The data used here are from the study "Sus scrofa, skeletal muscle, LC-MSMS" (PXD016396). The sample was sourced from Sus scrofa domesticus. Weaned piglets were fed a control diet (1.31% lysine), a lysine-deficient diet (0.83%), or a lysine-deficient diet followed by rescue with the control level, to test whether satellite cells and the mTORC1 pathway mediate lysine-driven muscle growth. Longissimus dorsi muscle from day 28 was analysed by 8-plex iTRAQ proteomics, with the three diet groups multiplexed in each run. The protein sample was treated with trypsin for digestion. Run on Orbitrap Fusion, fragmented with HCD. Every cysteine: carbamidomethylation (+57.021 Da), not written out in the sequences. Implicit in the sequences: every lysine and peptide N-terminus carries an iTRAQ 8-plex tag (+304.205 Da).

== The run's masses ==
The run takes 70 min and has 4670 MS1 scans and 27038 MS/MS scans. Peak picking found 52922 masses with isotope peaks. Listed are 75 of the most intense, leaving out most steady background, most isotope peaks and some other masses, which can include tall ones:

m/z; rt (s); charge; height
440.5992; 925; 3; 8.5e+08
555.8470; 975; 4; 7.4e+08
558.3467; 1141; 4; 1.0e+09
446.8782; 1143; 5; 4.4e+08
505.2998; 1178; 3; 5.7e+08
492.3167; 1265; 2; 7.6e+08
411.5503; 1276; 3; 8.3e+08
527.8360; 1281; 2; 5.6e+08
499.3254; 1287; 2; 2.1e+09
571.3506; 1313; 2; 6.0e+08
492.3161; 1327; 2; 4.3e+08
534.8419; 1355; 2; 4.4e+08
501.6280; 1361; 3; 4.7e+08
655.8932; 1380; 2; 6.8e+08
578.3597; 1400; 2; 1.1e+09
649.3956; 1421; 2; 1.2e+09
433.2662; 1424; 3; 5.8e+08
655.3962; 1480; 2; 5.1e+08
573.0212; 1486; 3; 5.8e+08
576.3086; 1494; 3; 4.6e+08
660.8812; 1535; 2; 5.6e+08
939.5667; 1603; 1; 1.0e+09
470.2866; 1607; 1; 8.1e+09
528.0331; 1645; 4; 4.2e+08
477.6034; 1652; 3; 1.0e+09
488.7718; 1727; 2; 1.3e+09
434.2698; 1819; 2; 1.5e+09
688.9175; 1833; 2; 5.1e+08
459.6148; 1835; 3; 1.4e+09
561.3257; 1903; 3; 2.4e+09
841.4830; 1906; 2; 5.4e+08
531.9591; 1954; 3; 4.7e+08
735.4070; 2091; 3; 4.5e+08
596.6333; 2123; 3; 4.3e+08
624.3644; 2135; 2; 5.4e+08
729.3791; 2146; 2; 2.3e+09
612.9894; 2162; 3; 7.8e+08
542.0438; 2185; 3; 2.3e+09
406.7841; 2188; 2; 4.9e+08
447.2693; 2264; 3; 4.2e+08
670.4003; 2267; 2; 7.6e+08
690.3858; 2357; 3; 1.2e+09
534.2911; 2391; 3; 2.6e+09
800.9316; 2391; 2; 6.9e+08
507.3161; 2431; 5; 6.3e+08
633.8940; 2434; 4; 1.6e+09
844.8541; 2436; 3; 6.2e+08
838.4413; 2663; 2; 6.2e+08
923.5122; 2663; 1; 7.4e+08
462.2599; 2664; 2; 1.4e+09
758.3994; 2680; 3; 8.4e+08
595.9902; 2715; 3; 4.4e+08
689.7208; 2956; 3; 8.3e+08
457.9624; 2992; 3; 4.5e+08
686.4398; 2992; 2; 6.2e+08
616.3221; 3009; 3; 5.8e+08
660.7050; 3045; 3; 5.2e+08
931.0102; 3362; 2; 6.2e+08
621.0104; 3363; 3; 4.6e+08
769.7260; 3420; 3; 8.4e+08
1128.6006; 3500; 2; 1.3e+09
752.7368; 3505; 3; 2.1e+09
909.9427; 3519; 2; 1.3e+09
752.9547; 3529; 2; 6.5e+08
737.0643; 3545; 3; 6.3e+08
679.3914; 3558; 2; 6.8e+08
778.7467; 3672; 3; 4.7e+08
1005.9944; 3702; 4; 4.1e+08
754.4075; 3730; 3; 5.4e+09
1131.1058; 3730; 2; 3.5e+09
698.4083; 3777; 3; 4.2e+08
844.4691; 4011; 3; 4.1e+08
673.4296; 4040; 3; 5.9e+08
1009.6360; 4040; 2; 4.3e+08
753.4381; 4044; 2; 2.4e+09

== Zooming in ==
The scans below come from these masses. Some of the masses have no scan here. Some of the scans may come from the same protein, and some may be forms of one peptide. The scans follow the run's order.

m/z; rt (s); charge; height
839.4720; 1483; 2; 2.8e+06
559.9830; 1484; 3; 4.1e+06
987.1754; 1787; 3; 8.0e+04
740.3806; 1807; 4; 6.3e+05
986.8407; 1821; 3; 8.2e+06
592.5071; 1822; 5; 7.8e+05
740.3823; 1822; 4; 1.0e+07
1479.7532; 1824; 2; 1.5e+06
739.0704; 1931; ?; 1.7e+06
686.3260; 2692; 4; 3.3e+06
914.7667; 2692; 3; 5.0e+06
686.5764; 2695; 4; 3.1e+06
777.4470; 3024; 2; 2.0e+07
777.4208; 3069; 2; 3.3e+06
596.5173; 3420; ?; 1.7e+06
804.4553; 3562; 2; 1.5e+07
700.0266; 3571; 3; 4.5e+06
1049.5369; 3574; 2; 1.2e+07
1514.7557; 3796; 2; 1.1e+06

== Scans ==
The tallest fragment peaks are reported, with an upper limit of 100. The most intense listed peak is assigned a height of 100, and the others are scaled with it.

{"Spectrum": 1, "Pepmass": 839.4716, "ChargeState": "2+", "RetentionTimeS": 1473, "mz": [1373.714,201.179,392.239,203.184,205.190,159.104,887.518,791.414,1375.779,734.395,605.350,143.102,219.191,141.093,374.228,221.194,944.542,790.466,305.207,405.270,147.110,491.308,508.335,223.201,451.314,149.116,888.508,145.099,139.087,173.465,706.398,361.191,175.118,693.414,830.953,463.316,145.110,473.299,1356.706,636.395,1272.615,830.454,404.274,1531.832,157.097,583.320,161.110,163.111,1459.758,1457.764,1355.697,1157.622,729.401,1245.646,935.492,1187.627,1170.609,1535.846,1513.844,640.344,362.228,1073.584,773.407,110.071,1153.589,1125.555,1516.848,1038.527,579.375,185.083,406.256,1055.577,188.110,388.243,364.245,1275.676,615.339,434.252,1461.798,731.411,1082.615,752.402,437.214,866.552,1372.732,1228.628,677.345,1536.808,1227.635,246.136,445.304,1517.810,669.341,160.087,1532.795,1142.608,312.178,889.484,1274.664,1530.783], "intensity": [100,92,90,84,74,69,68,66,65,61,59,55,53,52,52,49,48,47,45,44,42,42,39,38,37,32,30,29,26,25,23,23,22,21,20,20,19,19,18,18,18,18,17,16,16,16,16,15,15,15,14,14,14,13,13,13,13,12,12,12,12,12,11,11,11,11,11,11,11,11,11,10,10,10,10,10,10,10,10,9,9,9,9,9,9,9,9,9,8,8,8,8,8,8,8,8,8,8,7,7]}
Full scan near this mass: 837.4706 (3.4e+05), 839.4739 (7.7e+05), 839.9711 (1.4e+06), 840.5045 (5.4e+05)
Labelled peaks:
ion	m/z
y1	451.314
y2	508.335
y3	579.375
y4	636.395
y5	693.414
y6	790.466
y7	887.518
y8	944.542
y9	1073.584
y10	1187.627
b1	392.239
b2	491.308
b3	605.350
b4	734.395
b5	791.414
b10	1170.609
b11	1227.635
y9-H2O	1055.577
b2-H2O	473.299
b5-H2O	773.407
b10-NH3	1153.589
a1	364.245
a2	463.316
a4	706.398
a10	1142.608
p-H2O^2	830.454
p-NH3^2	830.953
internal PPGGAG	437.214
b11 iso1	1228.628
Best hit: SVNEGPPGGAGK [99%]
Source protein: Calponin-homology (CH) domain-containing protein (A0A8D0MQ24)

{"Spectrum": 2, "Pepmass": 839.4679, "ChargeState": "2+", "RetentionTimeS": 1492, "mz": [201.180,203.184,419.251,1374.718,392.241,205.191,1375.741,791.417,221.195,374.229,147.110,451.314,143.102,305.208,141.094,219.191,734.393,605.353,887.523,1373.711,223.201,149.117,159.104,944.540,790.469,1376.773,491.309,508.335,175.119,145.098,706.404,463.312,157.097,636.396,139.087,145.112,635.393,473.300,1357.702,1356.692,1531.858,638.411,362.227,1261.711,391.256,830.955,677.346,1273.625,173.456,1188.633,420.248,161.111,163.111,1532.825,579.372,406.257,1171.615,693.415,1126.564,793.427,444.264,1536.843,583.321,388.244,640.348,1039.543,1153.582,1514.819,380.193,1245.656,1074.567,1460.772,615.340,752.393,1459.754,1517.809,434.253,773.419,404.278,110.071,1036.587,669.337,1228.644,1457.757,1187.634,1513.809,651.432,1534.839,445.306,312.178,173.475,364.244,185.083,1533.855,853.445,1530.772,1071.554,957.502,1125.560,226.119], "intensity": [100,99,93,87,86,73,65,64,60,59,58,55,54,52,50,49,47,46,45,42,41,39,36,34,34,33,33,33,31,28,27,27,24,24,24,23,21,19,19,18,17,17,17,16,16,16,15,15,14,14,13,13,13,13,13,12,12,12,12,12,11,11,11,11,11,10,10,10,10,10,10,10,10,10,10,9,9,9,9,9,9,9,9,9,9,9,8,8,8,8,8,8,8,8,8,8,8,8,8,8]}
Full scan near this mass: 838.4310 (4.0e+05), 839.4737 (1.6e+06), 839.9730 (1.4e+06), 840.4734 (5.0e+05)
The same precursor as scan 1 and at about the same time. Shared peaks include scan 1's y2, y3, y4, y5, y6, y7, y8 and y10.
Labelled peaks:
ion	m/z
y1	451.314
y2	508.335
y3	579.372
y4	636.396
y5	693.415
y6	790.469
y7	887.523
y7^2	444.264
y8	944.540
y10	1187.634
b1	392.241
b2	491.309
b3	605.353
b4	734.393
b5	791.417
b2-H2O	473.300
b10-NH3	1153.582
a1	364.244
a2	463.312
a4	706.404
p-NH3^2	830.955
internal PPGGA	380.193
whole tag	305.208
Best hit: SVNEGPPGGAGK [99%]
Source protein: Calponin-homology (CH) domain-containing protein (A0A8D0MQ24)

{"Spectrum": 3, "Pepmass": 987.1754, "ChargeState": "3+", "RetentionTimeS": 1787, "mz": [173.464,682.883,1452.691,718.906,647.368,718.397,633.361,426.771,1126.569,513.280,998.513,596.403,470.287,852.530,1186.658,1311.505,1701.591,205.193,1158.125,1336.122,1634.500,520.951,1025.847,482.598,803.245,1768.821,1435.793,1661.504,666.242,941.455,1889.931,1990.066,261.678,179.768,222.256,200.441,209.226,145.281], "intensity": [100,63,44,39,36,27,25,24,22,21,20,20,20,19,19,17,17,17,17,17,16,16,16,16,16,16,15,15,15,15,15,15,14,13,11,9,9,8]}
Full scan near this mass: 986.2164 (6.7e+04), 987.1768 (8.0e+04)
Labelled peaks:
ion	m/z
y5	513.280
y12	998.513
y13	1126.569
y17	1452.691
b2	852.530
b2^2	426.771
b7^2	647.368
b8^2	682.883
b9	1435.793
b9^2	718.397
Best hit: KDAPSGEAAAPGGDQGGGGGLSPGPSR at M+1 [90%]
Source protein: Starch-binding domain-containing protein 1 (STBD1, A0A8D1BG41)

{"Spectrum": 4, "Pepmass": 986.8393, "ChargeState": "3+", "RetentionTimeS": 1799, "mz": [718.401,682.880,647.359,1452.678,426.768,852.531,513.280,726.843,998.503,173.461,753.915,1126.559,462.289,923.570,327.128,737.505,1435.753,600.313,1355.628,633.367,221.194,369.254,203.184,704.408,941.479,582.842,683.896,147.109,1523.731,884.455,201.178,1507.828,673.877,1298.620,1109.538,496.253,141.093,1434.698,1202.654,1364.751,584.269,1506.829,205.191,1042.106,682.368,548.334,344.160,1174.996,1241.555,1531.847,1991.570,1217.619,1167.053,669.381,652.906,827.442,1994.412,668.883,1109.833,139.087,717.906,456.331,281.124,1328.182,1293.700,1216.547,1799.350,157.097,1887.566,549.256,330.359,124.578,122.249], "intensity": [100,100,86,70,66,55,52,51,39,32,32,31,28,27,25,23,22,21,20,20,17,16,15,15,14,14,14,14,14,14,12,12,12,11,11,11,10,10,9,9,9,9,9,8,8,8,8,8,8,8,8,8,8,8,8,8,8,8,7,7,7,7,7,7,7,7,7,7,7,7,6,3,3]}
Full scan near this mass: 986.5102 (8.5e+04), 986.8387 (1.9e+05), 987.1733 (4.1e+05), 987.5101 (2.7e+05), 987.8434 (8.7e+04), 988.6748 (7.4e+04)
Labelled peaks:
ion	m/z
y5	513.280
y6	600.313
y9	827.442
y10	884.455
y11	941.479
y12	998.503
y13	1126.559
y15	1298.620
y16	1355.628
y17	1452.678
y17^2	726.843
y18	1523.731
b1	737.505
b1^2	369.254
b2	852.531
b2^2	426.768
b3	923.570
b3^2	462.289
b6^2	582.842
b7^2	647.359
b8	1364.751
b8^2	682.880
b9^2	718.401
b10	1506.829
b10^2	753.915
y5-NH3	496.253
y13-NH3	1109.538
y17-H2O	1434.698
b8-H2O^2	673.877
internal PGGD	327.128
b10 iso1	1507.828
Best hit: KDAPSGEAAAPGGDQGGGGGLSPGPSR [99%]
Source protein: Starch-binding domain-containing protein 1 (STBD1, A0A8D1BG41)

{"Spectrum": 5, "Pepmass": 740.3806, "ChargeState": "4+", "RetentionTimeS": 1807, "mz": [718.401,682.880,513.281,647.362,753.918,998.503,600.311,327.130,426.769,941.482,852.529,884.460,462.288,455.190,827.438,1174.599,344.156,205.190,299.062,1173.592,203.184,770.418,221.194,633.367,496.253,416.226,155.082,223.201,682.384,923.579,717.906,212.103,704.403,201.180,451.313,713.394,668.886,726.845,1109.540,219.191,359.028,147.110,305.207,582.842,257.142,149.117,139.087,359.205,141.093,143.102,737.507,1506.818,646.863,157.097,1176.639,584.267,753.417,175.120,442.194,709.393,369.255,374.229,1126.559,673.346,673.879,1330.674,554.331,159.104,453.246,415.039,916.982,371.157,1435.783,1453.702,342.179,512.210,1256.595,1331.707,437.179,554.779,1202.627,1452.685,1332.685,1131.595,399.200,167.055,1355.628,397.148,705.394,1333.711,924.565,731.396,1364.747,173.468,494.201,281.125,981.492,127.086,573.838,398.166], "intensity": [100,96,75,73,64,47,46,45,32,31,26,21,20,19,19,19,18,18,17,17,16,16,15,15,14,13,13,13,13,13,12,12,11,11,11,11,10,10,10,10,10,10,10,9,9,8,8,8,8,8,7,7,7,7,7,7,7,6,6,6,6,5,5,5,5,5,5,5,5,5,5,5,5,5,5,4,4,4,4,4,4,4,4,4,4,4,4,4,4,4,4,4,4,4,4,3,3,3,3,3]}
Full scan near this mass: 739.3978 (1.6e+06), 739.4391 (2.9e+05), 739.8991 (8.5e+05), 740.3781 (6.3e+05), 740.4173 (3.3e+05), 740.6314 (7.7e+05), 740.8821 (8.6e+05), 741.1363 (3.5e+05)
The same neutral mass as scan 4, at another charge and at about the same time. The peaks in common include scan 4's y9, y10, y11, y12, y13, y16, y17 and y17^2.
Labelled peaks:
ion	m/z
y1	175.120
y3	359.205
y4	416.226
y5	513.281
y5^2	257.142
y6	600.311
y7	713.394
y8	770.418
y9	827.438
y10	884.460
y11	941.482
y12	998.503
y13	1126.559
y16	1355.628
y17	1452.685
y17^2	726.845
b1	737.507
b1^2	369.255
b2	852.529
b2^2	426.769
b3	923.579
b3^2	462.288
b5^2	554.331
b6^2	582.842
b7^2	647.362
b8	1364.747
b8^2	682.880
b9	1435.783
b9^2	718.401
b10	1506.818
b10^2	753.918
b14^2	916.982
y3-NH3	342.179
y4-NH3	399.200
y5-NH3	496.253
y12-NH3	981.492
y13-NH3	1109.540
y13-H2O^2	554.779
b6-H2O^2	573.838
b8-H2O^2	673.879
b9-H2O^2	709.393
internal PG-CO	127.086
internal PG	155.082
internal PGG	212.103
internal PGGD	327.130
internal DAPS	371.157
internal PSGEA	442.194
internal PGGDQ	455.190
internal PGGDQG	512.210
Best hit: KDAPSGEAAAPGGDQGGGGGLSPGPSR [99%]
Source protein: Starch-binding domain-containing protein 1 (STBD1, A0A8D1BG41)

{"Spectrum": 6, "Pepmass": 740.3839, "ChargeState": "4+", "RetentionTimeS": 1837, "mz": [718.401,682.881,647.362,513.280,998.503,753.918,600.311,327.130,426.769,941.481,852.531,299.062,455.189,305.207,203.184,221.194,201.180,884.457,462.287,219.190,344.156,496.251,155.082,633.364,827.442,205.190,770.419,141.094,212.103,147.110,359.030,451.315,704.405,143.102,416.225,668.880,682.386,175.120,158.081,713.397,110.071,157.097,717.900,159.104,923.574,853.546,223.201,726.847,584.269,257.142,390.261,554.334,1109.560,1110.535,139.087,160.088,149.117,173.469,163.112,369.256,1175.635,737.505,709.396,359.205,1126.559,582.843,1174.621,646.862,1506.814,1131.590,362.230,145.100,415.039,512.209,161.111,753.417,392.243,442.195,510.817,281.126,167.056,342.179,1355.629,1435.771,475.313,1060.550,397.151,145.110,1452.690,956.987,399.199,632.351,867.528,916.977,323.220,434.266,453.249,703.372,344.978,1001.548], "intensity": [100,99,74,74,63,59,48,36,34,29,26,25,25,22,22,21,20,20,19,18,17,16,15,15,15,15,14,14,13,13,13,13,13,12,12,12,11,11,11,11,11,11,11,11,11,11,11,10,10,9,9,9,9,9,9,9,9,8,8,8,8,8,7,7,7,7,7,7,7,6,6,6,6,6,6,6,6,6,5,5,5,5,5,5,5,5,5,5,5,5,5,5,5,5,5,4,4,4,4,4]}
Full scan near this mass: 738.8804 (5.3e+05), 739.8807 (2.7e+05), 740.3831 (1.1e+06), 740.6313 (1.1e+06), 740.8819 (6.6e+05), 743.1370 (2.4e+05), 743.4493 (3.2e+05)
Same neutral mass as scan 4, in a different charge state. The peaks in common include scan 4's y9, y10, y11, y12, y13, y16, y17 and y17^2.
Labelled peaks:
ion	m/z
y1	175.120
y3	359.205
y4	416.225
y5	513.280
y5^2	257.142
y6	600.311
y7	713.397
y8	770.419
y9	827.442
y10	884.457
y11	941.481
y12	998.503
y13	1126.559
y16	1355.629
y17	1452.690
y17^2	726.847
b1	737.505
b1^2	369.256
b2	852.531
b2^2	426.769
b3	923.574
b3^2	462.287
b4^2	510.817
b5^2	554.334
b6^2	582.843
b7^2	647.362
b8^2	682.881
b9^2	718.401
b10	1506.814
b10^2	753.918
b14^2	916.977
y3-NH3	342.179
y4-NH3	399.199
y5-NH3	496.251
b9-H2O^2	709.396
internal PG	155.082
internal PGG	212.103
internal PGGD	327.130
internal PSGEA	442.195
internal PGGDQ	455.189
internal PGGDQG	512.209
Best hit: KDAPSGEAAAPGGDQGGGGGLSPGPSR [99%]
Source protein: Starch-binding domain-containing protein 1 (STBD1, A0A8D1BG41)

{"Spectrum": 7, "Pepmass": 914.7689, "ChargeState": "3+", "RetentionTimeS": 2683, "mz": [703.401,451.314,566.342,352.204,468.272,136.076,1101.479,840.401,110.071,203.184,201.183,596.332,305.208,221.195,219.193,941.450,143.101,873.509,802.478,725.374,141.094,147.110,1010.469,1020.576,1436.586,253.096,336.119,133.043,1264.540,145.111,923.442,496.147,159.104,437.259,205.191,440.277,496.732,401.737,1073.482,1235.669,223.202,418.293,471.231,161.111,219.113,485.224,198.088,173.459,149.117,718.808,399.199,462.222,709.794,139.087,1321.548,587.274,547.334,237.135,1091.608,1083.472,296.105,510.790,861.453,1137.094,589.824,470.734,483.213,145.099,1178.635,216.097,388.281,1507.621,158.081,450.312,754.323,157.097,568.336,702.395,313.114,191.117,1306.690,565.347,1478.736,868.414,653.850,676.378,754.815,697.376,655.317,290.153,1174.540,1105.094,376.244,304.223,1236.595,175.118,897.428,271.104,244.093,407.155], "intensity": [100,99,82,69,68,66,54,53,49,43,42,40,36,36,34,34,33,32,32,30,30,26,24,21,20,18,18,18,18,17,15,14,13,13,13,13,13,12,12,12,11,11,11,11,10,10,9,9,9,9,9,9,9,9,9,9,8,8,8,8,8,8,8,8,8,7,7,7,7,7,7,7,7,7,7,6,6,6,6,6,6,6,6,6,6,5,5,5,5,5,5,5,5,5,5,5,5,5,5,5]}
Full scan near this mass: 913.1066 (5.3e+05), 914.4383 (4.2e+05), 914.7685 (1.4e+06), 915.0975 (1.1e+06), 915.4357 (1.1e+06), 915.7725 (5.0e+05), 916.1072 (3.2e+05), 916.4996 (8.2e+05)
Labelled peaks:
ion	m/z
y1	451.314
y2	566.342
y3	703.401
y3^2	352.204
y4	802.478
y4^2	401.737
y5	873.509
y5^2	437.259
y6	1020.576
y6^2	510.790
y7	1091.608
y8	1178.635
y8^2	589.824
y9	1235.669
y10	1306.690
y10^2	653.850
y12	1478.736
b1	468.272
b2	596.332
b3	725.374
b4	840.401
b5	941.450
b6	1101.479
b7	1264.540
b8	1321.548
b9	1436.586
b10	1507.621
b5-H2O	923.442
b6-H2O	1083.472
a1	440.277
a2	568.336
a3	697.376
a6	1073.482
internal AF-CO	191.117
internal AGS-H2O	198.088
internal AGS	216.097
internal AF	219.113
internal VH	237.135
internal GDA	244.093
internal YGD	336.119
internal YGDA	407.155
internal CYGD	496.147
imm H	110.071
imm C(cam)	133.043
imm Y	136.076
Best hit: YQEDTCYGDAGSAFAVHDK [99%]
Source protein: Haptoglobin (HP, Q8SPS7)

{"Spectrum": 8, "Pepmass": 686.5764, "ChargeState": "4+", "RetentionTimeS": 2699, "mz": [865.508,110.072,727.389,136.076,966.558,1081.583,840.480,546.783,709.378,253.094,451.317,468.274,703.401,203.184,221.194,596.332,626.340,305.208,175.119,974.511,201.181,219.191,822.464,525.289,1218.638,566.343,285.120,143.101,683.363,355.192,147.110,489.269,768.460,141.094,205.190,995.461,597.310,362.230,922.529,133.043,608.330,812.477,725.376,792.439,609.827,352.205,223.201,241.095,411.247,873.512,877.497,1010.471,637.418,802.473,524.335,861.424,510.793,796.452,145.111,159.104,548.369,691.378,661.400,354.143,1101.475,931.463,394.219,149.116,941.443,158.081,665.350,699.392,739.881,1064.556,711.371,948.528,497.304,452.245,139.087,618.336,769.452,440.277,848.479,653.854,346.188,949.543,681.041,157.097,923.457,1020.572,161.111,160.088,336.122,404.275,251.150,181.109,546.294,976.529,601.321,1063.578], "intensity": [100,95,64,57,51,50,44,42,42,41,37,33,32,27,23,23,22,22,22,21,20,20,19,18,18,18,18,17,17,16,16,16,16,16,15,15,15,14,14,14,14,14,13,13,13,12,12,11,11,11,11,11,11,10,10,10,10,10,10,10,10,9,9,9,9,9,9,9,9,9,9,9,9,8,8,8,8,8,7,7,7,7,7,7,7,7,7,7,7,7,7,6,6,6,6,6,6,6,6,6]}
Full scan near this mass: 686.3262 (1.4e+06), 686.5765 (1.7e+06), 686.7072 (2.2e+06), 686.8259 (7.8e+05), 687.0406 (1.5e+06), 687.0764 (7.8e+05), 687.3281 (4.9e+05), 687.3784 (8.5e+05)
Labelled peaks:
ion	m/z
y1	451.317
y2	566.343
y3	703.401
y3^2	352.205
y4	802.473
y5	873.512
y6	1020.572
y6^2	510.793
y9^2	618.336
y10^2	653.854
y11^2	711.371
y12^2	739.881
b1	468.274
b2	596.332
b3	725.376
b5	941.443
b6	1101.475
y9-NH3	1218.638
y9-NH3^2	609.827
a1	440.277
imm H	110.072
imm C(cam)	133.043
imm Y	136.076
Best hit: YQEDTCYGDAGSAFAVHDK at M+1 [99%]
Source protein: Haptoglobin (HP, Q8SPS7)

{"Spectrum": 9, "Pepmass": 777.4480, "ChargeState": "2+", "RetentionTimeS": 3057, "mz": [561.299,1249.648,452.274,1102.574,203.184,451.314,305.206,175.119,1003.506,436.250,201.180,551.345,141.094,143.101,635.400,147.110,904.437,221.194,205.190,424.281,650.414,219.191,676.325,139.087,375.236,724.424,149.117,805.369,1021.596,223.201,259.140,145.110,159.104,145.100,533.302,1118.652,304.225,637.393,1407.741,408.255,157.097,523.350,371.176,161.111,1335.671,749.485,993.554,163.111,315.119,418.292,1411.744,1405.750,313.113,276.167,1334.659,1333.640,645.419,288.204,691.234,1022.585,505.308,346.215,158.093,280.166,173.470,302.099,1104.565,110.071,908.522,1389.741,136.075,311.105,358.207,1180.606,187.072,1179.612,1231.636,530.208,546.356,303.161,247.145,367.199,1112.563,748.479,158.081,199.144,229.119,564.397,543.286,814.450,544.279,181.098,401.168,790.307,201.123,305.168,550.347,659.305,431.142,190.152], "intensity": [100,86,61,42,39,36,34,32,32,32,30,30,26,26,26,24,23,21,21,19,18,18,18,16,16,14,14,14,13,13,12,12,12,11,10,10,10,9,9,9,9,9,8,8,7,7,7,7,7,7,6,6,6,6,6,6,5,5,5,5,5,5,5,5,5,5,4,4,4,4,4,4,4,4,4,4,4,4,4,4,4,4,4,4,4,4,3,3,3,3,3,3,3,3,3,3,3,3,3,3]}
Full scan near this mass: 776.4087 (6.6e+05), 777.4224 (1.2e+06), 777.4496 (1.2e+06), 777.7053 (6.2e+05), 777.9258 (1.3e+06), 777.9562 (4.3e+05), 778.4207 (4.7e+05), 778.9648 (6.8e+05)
Labelled peaks:
ion	m/z
y1	451.314
y3	635.400
y4	748.479
y5	908.522
y6	1021.596
y7	1118.652
b1	436.250
b2	533.302
a1	408.255
a2	505.308
Best hit: MPICLPSK [85%]
Source protein: Haptoglobin (HP, Q8SPS7)

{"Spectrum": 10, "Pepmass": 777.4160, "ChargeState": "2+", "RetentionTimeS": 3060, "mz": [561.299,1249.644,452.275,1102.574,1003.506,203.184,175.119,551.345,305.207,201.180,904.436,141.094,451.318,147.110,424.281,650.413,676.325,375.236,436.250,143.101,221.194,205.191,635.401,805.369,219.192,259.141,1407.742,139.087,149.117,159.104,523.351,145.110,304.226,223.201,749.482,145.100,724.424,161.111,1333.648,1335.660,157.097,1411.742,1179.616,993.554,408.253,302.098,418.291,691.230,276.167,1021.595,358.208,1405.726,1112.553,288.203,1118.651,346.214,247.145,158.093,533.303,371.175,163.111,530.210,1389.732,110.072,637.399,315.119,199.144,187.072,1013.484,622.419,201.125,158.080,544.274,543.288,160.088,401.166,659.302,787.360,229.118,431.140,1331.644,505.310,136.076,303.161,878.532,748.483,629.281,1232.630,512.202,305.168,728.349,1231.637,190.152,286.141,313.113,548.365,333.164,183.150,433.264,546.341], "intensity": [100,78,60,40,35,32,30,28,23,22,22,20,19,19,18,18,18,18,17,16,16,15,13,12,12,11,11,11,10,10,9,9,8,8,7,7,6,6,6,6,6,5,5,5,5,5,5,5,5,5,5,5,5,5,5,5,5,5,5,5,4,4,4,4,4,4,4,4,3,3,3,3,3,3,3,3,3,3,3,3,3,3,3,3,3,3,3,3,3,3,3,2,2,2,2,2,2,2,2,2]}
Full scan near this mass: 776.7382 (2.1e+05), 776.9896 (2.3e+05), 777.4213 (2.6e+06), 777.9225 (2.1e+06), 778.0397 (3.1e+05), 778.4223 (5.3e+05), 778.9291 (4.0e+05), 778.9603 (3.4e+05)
Labelled peaks:
ion	m/z
y1	175.119
y2	276.167
y3	375.236
y5	561.299
y6	676.325
y7	805.369
y8	904.436
y9	1003.506
y10	1102.574
b1	452.275
b2	551.345
b3	650.413
b4	749.482
b5	878.532
b6	993.554
b8	1179.616
y1-NH3	158.093
y2-NH3	259.141
y3-NH3	358.208
y5-H2O	543.288
y5-NH3	544.274
y6-NH3	659.302
y7-H2O	787.360
a1	424.281
a2	523.351
a3	622.419
internal GE	187.072
internal VV	199.144
internal VT	201.125
internal VE	229.118
internal GEV	286.141
internal EN[Deamidated]G	302.098
internal VEN[Deamidated]G	401.166
internal EN[Deamidated]GE	431.140
Best hit: FVVVEN[Deamidated]GEVTR [90%]
Source protein: Starch-binding domain-containing protein 1 (STBD1, A0A8D1BG41)

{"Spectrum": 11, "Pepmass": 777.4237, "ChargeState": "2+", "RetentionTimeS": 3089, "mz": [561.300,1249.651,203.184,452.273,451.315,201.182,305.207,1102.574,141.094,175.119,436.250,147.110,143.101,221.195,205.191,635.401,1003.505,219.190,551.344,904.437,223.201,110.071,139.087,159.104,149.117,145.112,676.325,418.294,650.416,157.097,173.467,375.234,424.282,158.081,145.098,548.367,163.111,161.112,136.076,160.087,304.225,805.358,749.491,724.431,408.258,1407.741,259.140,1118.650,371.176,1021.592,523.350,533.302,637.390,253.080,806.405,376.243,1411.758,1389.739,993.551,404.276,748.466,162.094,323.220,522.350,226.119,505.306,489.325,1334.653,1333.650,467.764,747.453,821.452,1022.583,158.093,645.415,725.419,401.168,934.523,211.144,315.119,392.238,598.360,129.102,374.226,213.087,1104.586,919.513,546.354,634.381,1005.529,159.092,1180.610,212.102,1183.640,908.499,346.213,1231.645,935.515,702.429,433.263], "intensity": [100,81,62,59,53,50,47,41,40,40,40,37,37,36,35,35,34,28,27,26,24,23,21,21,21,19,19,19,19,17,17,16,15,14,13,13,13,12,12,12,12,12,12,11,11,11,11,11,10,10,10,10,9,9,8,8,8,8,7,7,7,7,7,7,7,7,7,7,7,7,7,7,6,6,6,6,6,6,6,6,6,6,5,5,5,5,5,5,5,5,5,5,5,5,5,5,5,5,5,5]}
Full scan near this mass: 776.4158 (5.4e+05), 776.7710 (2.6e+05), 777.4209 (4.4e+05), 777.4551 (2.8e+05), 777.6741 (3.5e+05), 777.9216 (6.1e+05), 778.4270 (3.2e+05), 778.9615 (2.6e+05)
Same precursor as scan 10 and at about the same time. The peaks in common include scan 10's y1, y3, y5, y6, y7, y8, y9 and y10.
Labelled peaks:
ion	m/z
y1	175.119
y3	375.234
y5	561.300
y6	676.325
y7	805.358
y8	904.437
y9	1003.505
y10	1102.574
b1	452.273
b2	551.344
b3	650.416
b4	749.491
b6	993.551
y1-NH3	158.093
y2-NH3	259.140
a1	424.282
a2	523.350
internal VEN[Deamidated]G	401.168
Best hit: FVVVEN[Deamidated]GEVTR [99%]
Source protein: Starch-binding domain-containing protein 1 (STBD1, A0A8D1BG41)

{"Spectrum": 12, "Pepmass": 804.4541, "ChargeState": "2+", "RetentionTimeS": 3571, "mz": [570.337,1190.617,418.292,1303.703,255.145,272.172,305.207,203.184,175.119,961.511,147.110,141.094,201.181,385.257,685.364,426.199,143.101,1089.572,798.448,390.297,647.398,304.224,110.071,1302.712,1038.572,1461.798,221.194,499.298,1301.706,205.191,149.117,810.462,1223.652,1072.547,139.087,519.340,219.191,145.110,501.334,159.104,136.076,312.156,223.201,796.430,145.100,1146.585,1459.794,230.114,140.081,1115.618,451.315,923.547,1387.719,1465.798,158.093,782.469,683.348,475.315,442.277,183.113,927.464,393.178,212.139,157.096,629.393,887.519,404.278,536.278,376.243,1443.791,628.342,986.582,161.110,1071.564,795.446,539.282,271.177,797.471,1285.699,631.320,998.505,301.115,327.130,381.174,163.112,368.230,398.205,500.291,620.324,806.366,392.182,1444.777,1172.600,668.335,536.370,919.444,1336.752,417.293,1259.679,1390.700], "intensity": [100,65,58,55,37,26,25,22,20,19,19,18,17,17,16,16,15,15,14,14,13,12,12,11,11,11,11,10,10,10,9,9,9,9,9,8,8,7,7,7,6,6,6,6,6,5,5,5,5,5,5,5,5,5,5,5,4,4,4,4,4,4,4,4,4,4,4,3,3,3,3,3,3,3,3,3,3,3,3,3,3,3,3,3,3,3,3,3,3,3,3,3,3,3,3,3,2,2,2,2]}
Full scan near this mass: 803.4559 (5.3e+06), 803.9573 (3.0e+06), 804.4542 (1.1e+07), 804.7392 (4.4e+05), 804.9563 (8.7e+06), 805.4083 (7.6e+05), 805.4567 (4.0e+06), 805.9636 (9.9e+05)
Labelled peaks:
ion	m/z
y1	175.119
y2	272.172
y3	385.257
y4	442.277
y5	499.298
y6	570.337
y7	685.364
y8	798.448
y9	961.511
y10	1089.572
y11	1190.617
b1	418.292
b2	519.340
b3	647.398
b4	810.462
b5	923.547
b6	1038.572
b9	1223.652
b10	1336.752
y1-NH3	158.093
y2-NH3	255.145
y3-NH3	368.230
y7-NH3	668.335
y10-H2O	1071.564
y10-NH3	1072.547
y10-H2O^2	536.278
y11-H2O	1172.600
b2-H2O	501.334
b3-H2O	629.393
a1	390.297
a4	782.469
p-H2O^2	795.446
internal TQ	230.114
internal DAGG	301.115
internal YLD	392.182
internal TQY	393.178
imm Y	136.076
Best hit: ITQYLDAGGIPR [99%]
Source protein: calcium/calmodulin-dependent protein kinase (CAMK2A, A0A8D0T4N2)

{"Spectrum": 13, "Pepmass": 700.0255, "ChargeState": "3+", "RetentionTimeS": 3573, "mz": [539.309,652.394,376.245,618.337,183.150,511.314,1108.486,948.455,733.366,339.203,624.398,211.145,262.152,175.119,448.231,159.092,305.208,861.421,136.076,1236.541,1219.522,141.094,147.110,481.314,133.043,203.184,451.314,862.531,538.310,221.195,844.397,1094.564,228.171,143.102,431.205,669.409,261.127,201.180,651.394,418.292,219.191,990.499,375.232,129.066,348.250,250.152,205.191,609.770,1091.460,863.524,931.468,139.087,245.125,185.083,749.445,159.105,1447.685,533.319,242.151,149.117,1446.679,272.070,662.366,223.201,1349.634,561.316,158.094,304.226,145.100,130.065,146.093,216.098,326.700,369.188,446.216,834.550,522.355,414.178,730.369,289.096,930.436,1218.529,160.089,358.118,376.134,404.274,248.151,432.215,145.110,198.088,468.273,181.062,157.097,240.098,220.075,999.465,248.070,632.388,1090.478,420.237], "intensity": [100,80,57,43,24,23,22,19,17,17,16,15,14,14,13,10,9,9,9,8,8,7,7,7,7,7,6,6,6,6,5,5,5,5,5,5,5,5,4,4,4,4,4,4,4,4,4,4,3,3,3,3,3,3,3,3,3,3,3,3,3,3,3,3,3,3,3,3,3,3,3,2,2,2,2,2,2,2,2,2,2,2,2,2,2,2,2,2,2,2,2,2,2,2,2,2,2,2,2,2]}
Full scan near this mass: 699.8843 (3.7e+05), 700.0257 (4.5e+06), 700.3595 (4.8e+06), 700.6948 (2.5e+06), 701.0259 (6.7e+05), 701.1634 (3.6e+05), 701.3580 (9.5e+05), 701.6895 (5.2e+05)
Labelled peaks:
ion	m/z
y1	175.119
y2	262.152
y3	448.231
y4	561.316
y5	618.337
y6	733.366
y7	861.421
y8	948.455
y9	1108.486
y10	1236.541
y11	1349.634
y12	1446.679
b1	376.245
b2	539.309
b3	652.394
b4	749.445
b5	862.531
y1-NH3	158.094
y2-NH3	245.125
y3-NH3	431.205
y7-NH3	844.397
y8-H2O	930.436
y9-H2O	1090.478
y9-NH3	1091.460
y10-H2O	1218.529
y10-NH3	1219.522
y10-H2O^2	609.770
a1	348.250
a2	511.314
a3	624.398
internal IP-CO	183.150
internal SQ-H2O	198.088
internal IP	211.145
internal SQ	216.098
internal CS-CO	220.075
internal LQ	242.151
internal CS	248.070
internal QC	289.096
internal PLQ	339.203
imm C(cam)	133.043
imm Y	136.076
imm W	159.092
y12 iso1	1447.685
Best hit: AYIPLQCSQDGLWSR [99%]
Source protein: Starch-binding domain-containing protein 1 (STBD1, A0A8D1BG41)

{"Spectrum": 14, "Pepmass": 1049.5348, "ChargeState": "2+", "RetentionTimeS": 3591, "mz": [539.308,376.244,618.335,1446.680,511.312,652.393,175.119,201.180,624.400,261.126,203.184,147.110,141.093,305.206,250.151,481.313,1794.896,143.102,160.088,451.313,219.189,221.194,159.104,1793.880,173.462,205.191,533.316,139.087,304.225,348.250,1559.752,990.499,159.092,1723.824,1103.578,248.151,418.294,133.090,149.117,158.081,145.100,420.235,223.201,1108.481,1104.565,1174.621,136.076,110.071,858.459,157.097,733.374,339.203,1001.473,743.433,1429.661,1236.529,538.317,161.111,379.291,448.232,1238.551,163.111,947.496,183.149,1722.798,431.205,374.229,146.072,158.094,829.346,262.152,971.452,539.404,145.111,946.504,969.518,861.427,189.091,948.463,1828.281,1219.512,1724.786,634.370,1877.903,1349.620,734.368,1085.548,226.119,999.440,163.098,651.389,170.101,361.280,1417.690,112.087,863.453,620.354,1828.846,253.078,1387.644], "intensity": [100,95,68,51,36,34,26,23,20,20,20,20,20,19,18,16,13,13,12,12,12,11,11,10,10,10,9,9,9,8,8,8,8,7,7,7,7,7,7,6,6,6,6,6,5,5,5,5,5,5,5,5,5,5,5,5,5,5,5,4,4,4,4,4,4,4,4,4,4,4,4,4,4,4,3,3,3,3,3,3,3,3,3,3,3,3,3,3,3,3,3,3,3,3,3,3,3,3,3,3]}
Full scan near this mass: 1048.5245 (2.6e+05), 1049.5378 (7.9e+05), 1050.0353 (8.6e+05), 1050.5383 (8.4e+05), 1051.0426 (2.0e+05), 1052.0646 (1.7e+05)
Same neutral mass as scan 13, at another charge and at about the same time. The peaks in common include that scan's y5, y6, y7, y8, y9, y10, y11 and y12.
Labelled peaks:
ion	m/z
y1	175.119
y2	262.152
y3	448.232
y5	618.335
y6	733.374
y7	861.427
y8	948.463
y9	1108.481
y10	1236.529
y11	1349.620
y12	1446.680
y13	1559.752
y14	1722.798
b1	376.244
b2	539.308
b3	652.393
y1-NH3	158.094
y3-NH3	431.205
y10-NH3	1219.512
y12-NH3	1429.661
a1	348.250
a2	511.312
a3	624.400
internal PLQ	339.203
imm R-NH3	112.087
imm Y	136.076
imm W	159.092
Best hit: AYIPLQCSQDGLWSR [99%]
Source protein: Starch-binding domain-containing protein 1 (STBD1, A0A8D1BG41)

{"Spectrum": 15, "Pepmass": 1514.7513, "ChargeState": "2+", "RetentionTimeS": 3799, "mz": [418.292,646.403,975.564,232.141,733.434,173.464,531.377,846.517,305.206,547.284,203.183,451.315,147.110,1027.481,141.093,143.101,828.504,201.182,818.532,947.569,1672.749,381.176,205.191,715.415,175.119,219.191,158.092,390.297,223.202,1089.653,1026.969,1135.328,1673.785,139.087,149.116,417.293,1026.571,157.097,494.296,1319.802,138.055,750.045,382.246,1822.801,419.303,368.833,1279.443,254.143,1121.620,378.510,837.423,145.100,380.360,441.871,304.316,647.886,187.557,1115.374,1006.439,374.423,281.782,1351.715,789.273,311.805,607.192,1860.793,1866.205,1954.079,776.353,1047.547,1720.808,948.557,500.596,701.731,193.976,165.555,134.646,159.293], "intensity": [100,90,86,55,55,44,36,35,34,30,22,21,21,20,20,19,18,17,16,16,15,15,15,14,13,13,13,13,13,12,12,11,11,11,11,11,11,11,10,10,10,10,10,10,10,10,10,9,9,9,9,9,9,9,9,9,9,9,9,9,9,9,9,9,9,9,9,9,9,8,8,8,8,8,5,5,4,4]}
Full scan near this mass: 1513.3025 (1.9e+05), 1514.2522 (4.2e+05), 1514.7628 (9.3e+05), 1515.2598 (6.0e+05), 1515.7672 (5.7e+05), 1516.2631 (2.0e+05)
Labelled peaks:
ion	m/z
y1	175.119
y2	232.141
y5	547.284
y7	776.353
y9	1006.439
y16	1672.749
y20^2	1026.969
b1	418.292
b2	531.377
b3	646.403
b4	733.434
b5	846.517
b6	975.564
y1-NH3	158.092
b4-H2O	715.415
b5-H2O	828.504
a1	390.297
a6	947.569
internal EPPG	381.176
Best hit: LLDSLEPPGEPGPSTNITENDTVDGR at M+1 [90%]
Source protein: Trafficking from ER to golgi regulator (TFG, I3LNI2)

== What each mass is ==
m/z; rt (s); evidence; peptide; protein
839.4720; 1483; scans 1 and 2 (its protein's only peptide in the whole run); SVNEGPPGGAGK; Calponin-homology (CH) domain-containing protein (A0A8D0MQ24) (rests on one peptide)
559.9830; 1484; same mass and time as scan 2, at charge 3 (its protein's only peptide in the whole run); SVNEGPPGGAGK; Calponin-homology (CH) domain-containing protein (A0A8D0MQ24) (rests on one peptide)
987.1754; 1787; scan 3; KDAPSGEAAAPGGDQGGGGGLSPGPSR at M+1; STBD1
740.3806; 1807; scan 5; KDAPSGEAAAPGGDQGGGGGLSPGPSR; STBD1
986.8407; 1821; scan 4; KDAPSGEAAAPGGDQGGGGGLSPGPSR; STBD1
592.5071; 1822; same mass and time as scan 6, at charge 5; KDAPSGEAAAPGGDQGGGGGLSPGPSR; STBD1
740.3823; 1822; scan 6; KDAPSGEAAAPGGDQGGGGGLSPGPSR; STBD1
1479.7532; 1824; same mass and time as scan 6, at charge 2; KDAPSGEAAAPGGDQGGGGGLSPGPSR; STBD1
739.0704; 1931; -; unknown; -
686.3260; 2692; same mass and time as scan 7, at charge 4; YQEDTCYGDAGSAFAVHDK; HP
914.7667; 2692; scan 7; YQEDTCYGDAGSAFAVHDK; HP
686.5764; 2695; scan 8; YQEDTCYGDAGSAFAVHDK at M+1; HP
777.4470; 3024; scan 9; MPICLPSK; HP
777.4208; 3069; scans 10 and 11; FVVVEN[Deamidated]GEVTR; STBD1
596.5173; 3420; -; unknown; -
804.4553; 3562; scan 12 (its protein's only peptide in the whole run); ITQYLDAGGIPR; CAMK2A (rests on one peptide)
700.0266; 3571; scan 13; AYIPLQCSQDGLWSR; STBD1
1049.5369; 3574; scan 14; AYIPLQCSQDGLWSR; STBD1
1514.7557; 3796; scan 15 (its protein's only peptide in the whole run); LLDSLEPPGEPGPSTNITENDTVDGR at M+1; TFG (rests on one peptide)

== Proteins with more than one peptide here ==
- Scans 3, 4, 5, 6, 10, 11, 13 and 14: 3 peptides of Starch-binding domain-containing protein 1 (STBD1, A0A8D1BG41). These scans cover residues 189-215, 445-459 and 473-483 of its 508 residues.
- Scans 7, 8 and 9: 2 peptides of Haptoglobin (HP, Q8SPS7). These scans cover residues 204-211 and 287-305 of its 347 residues.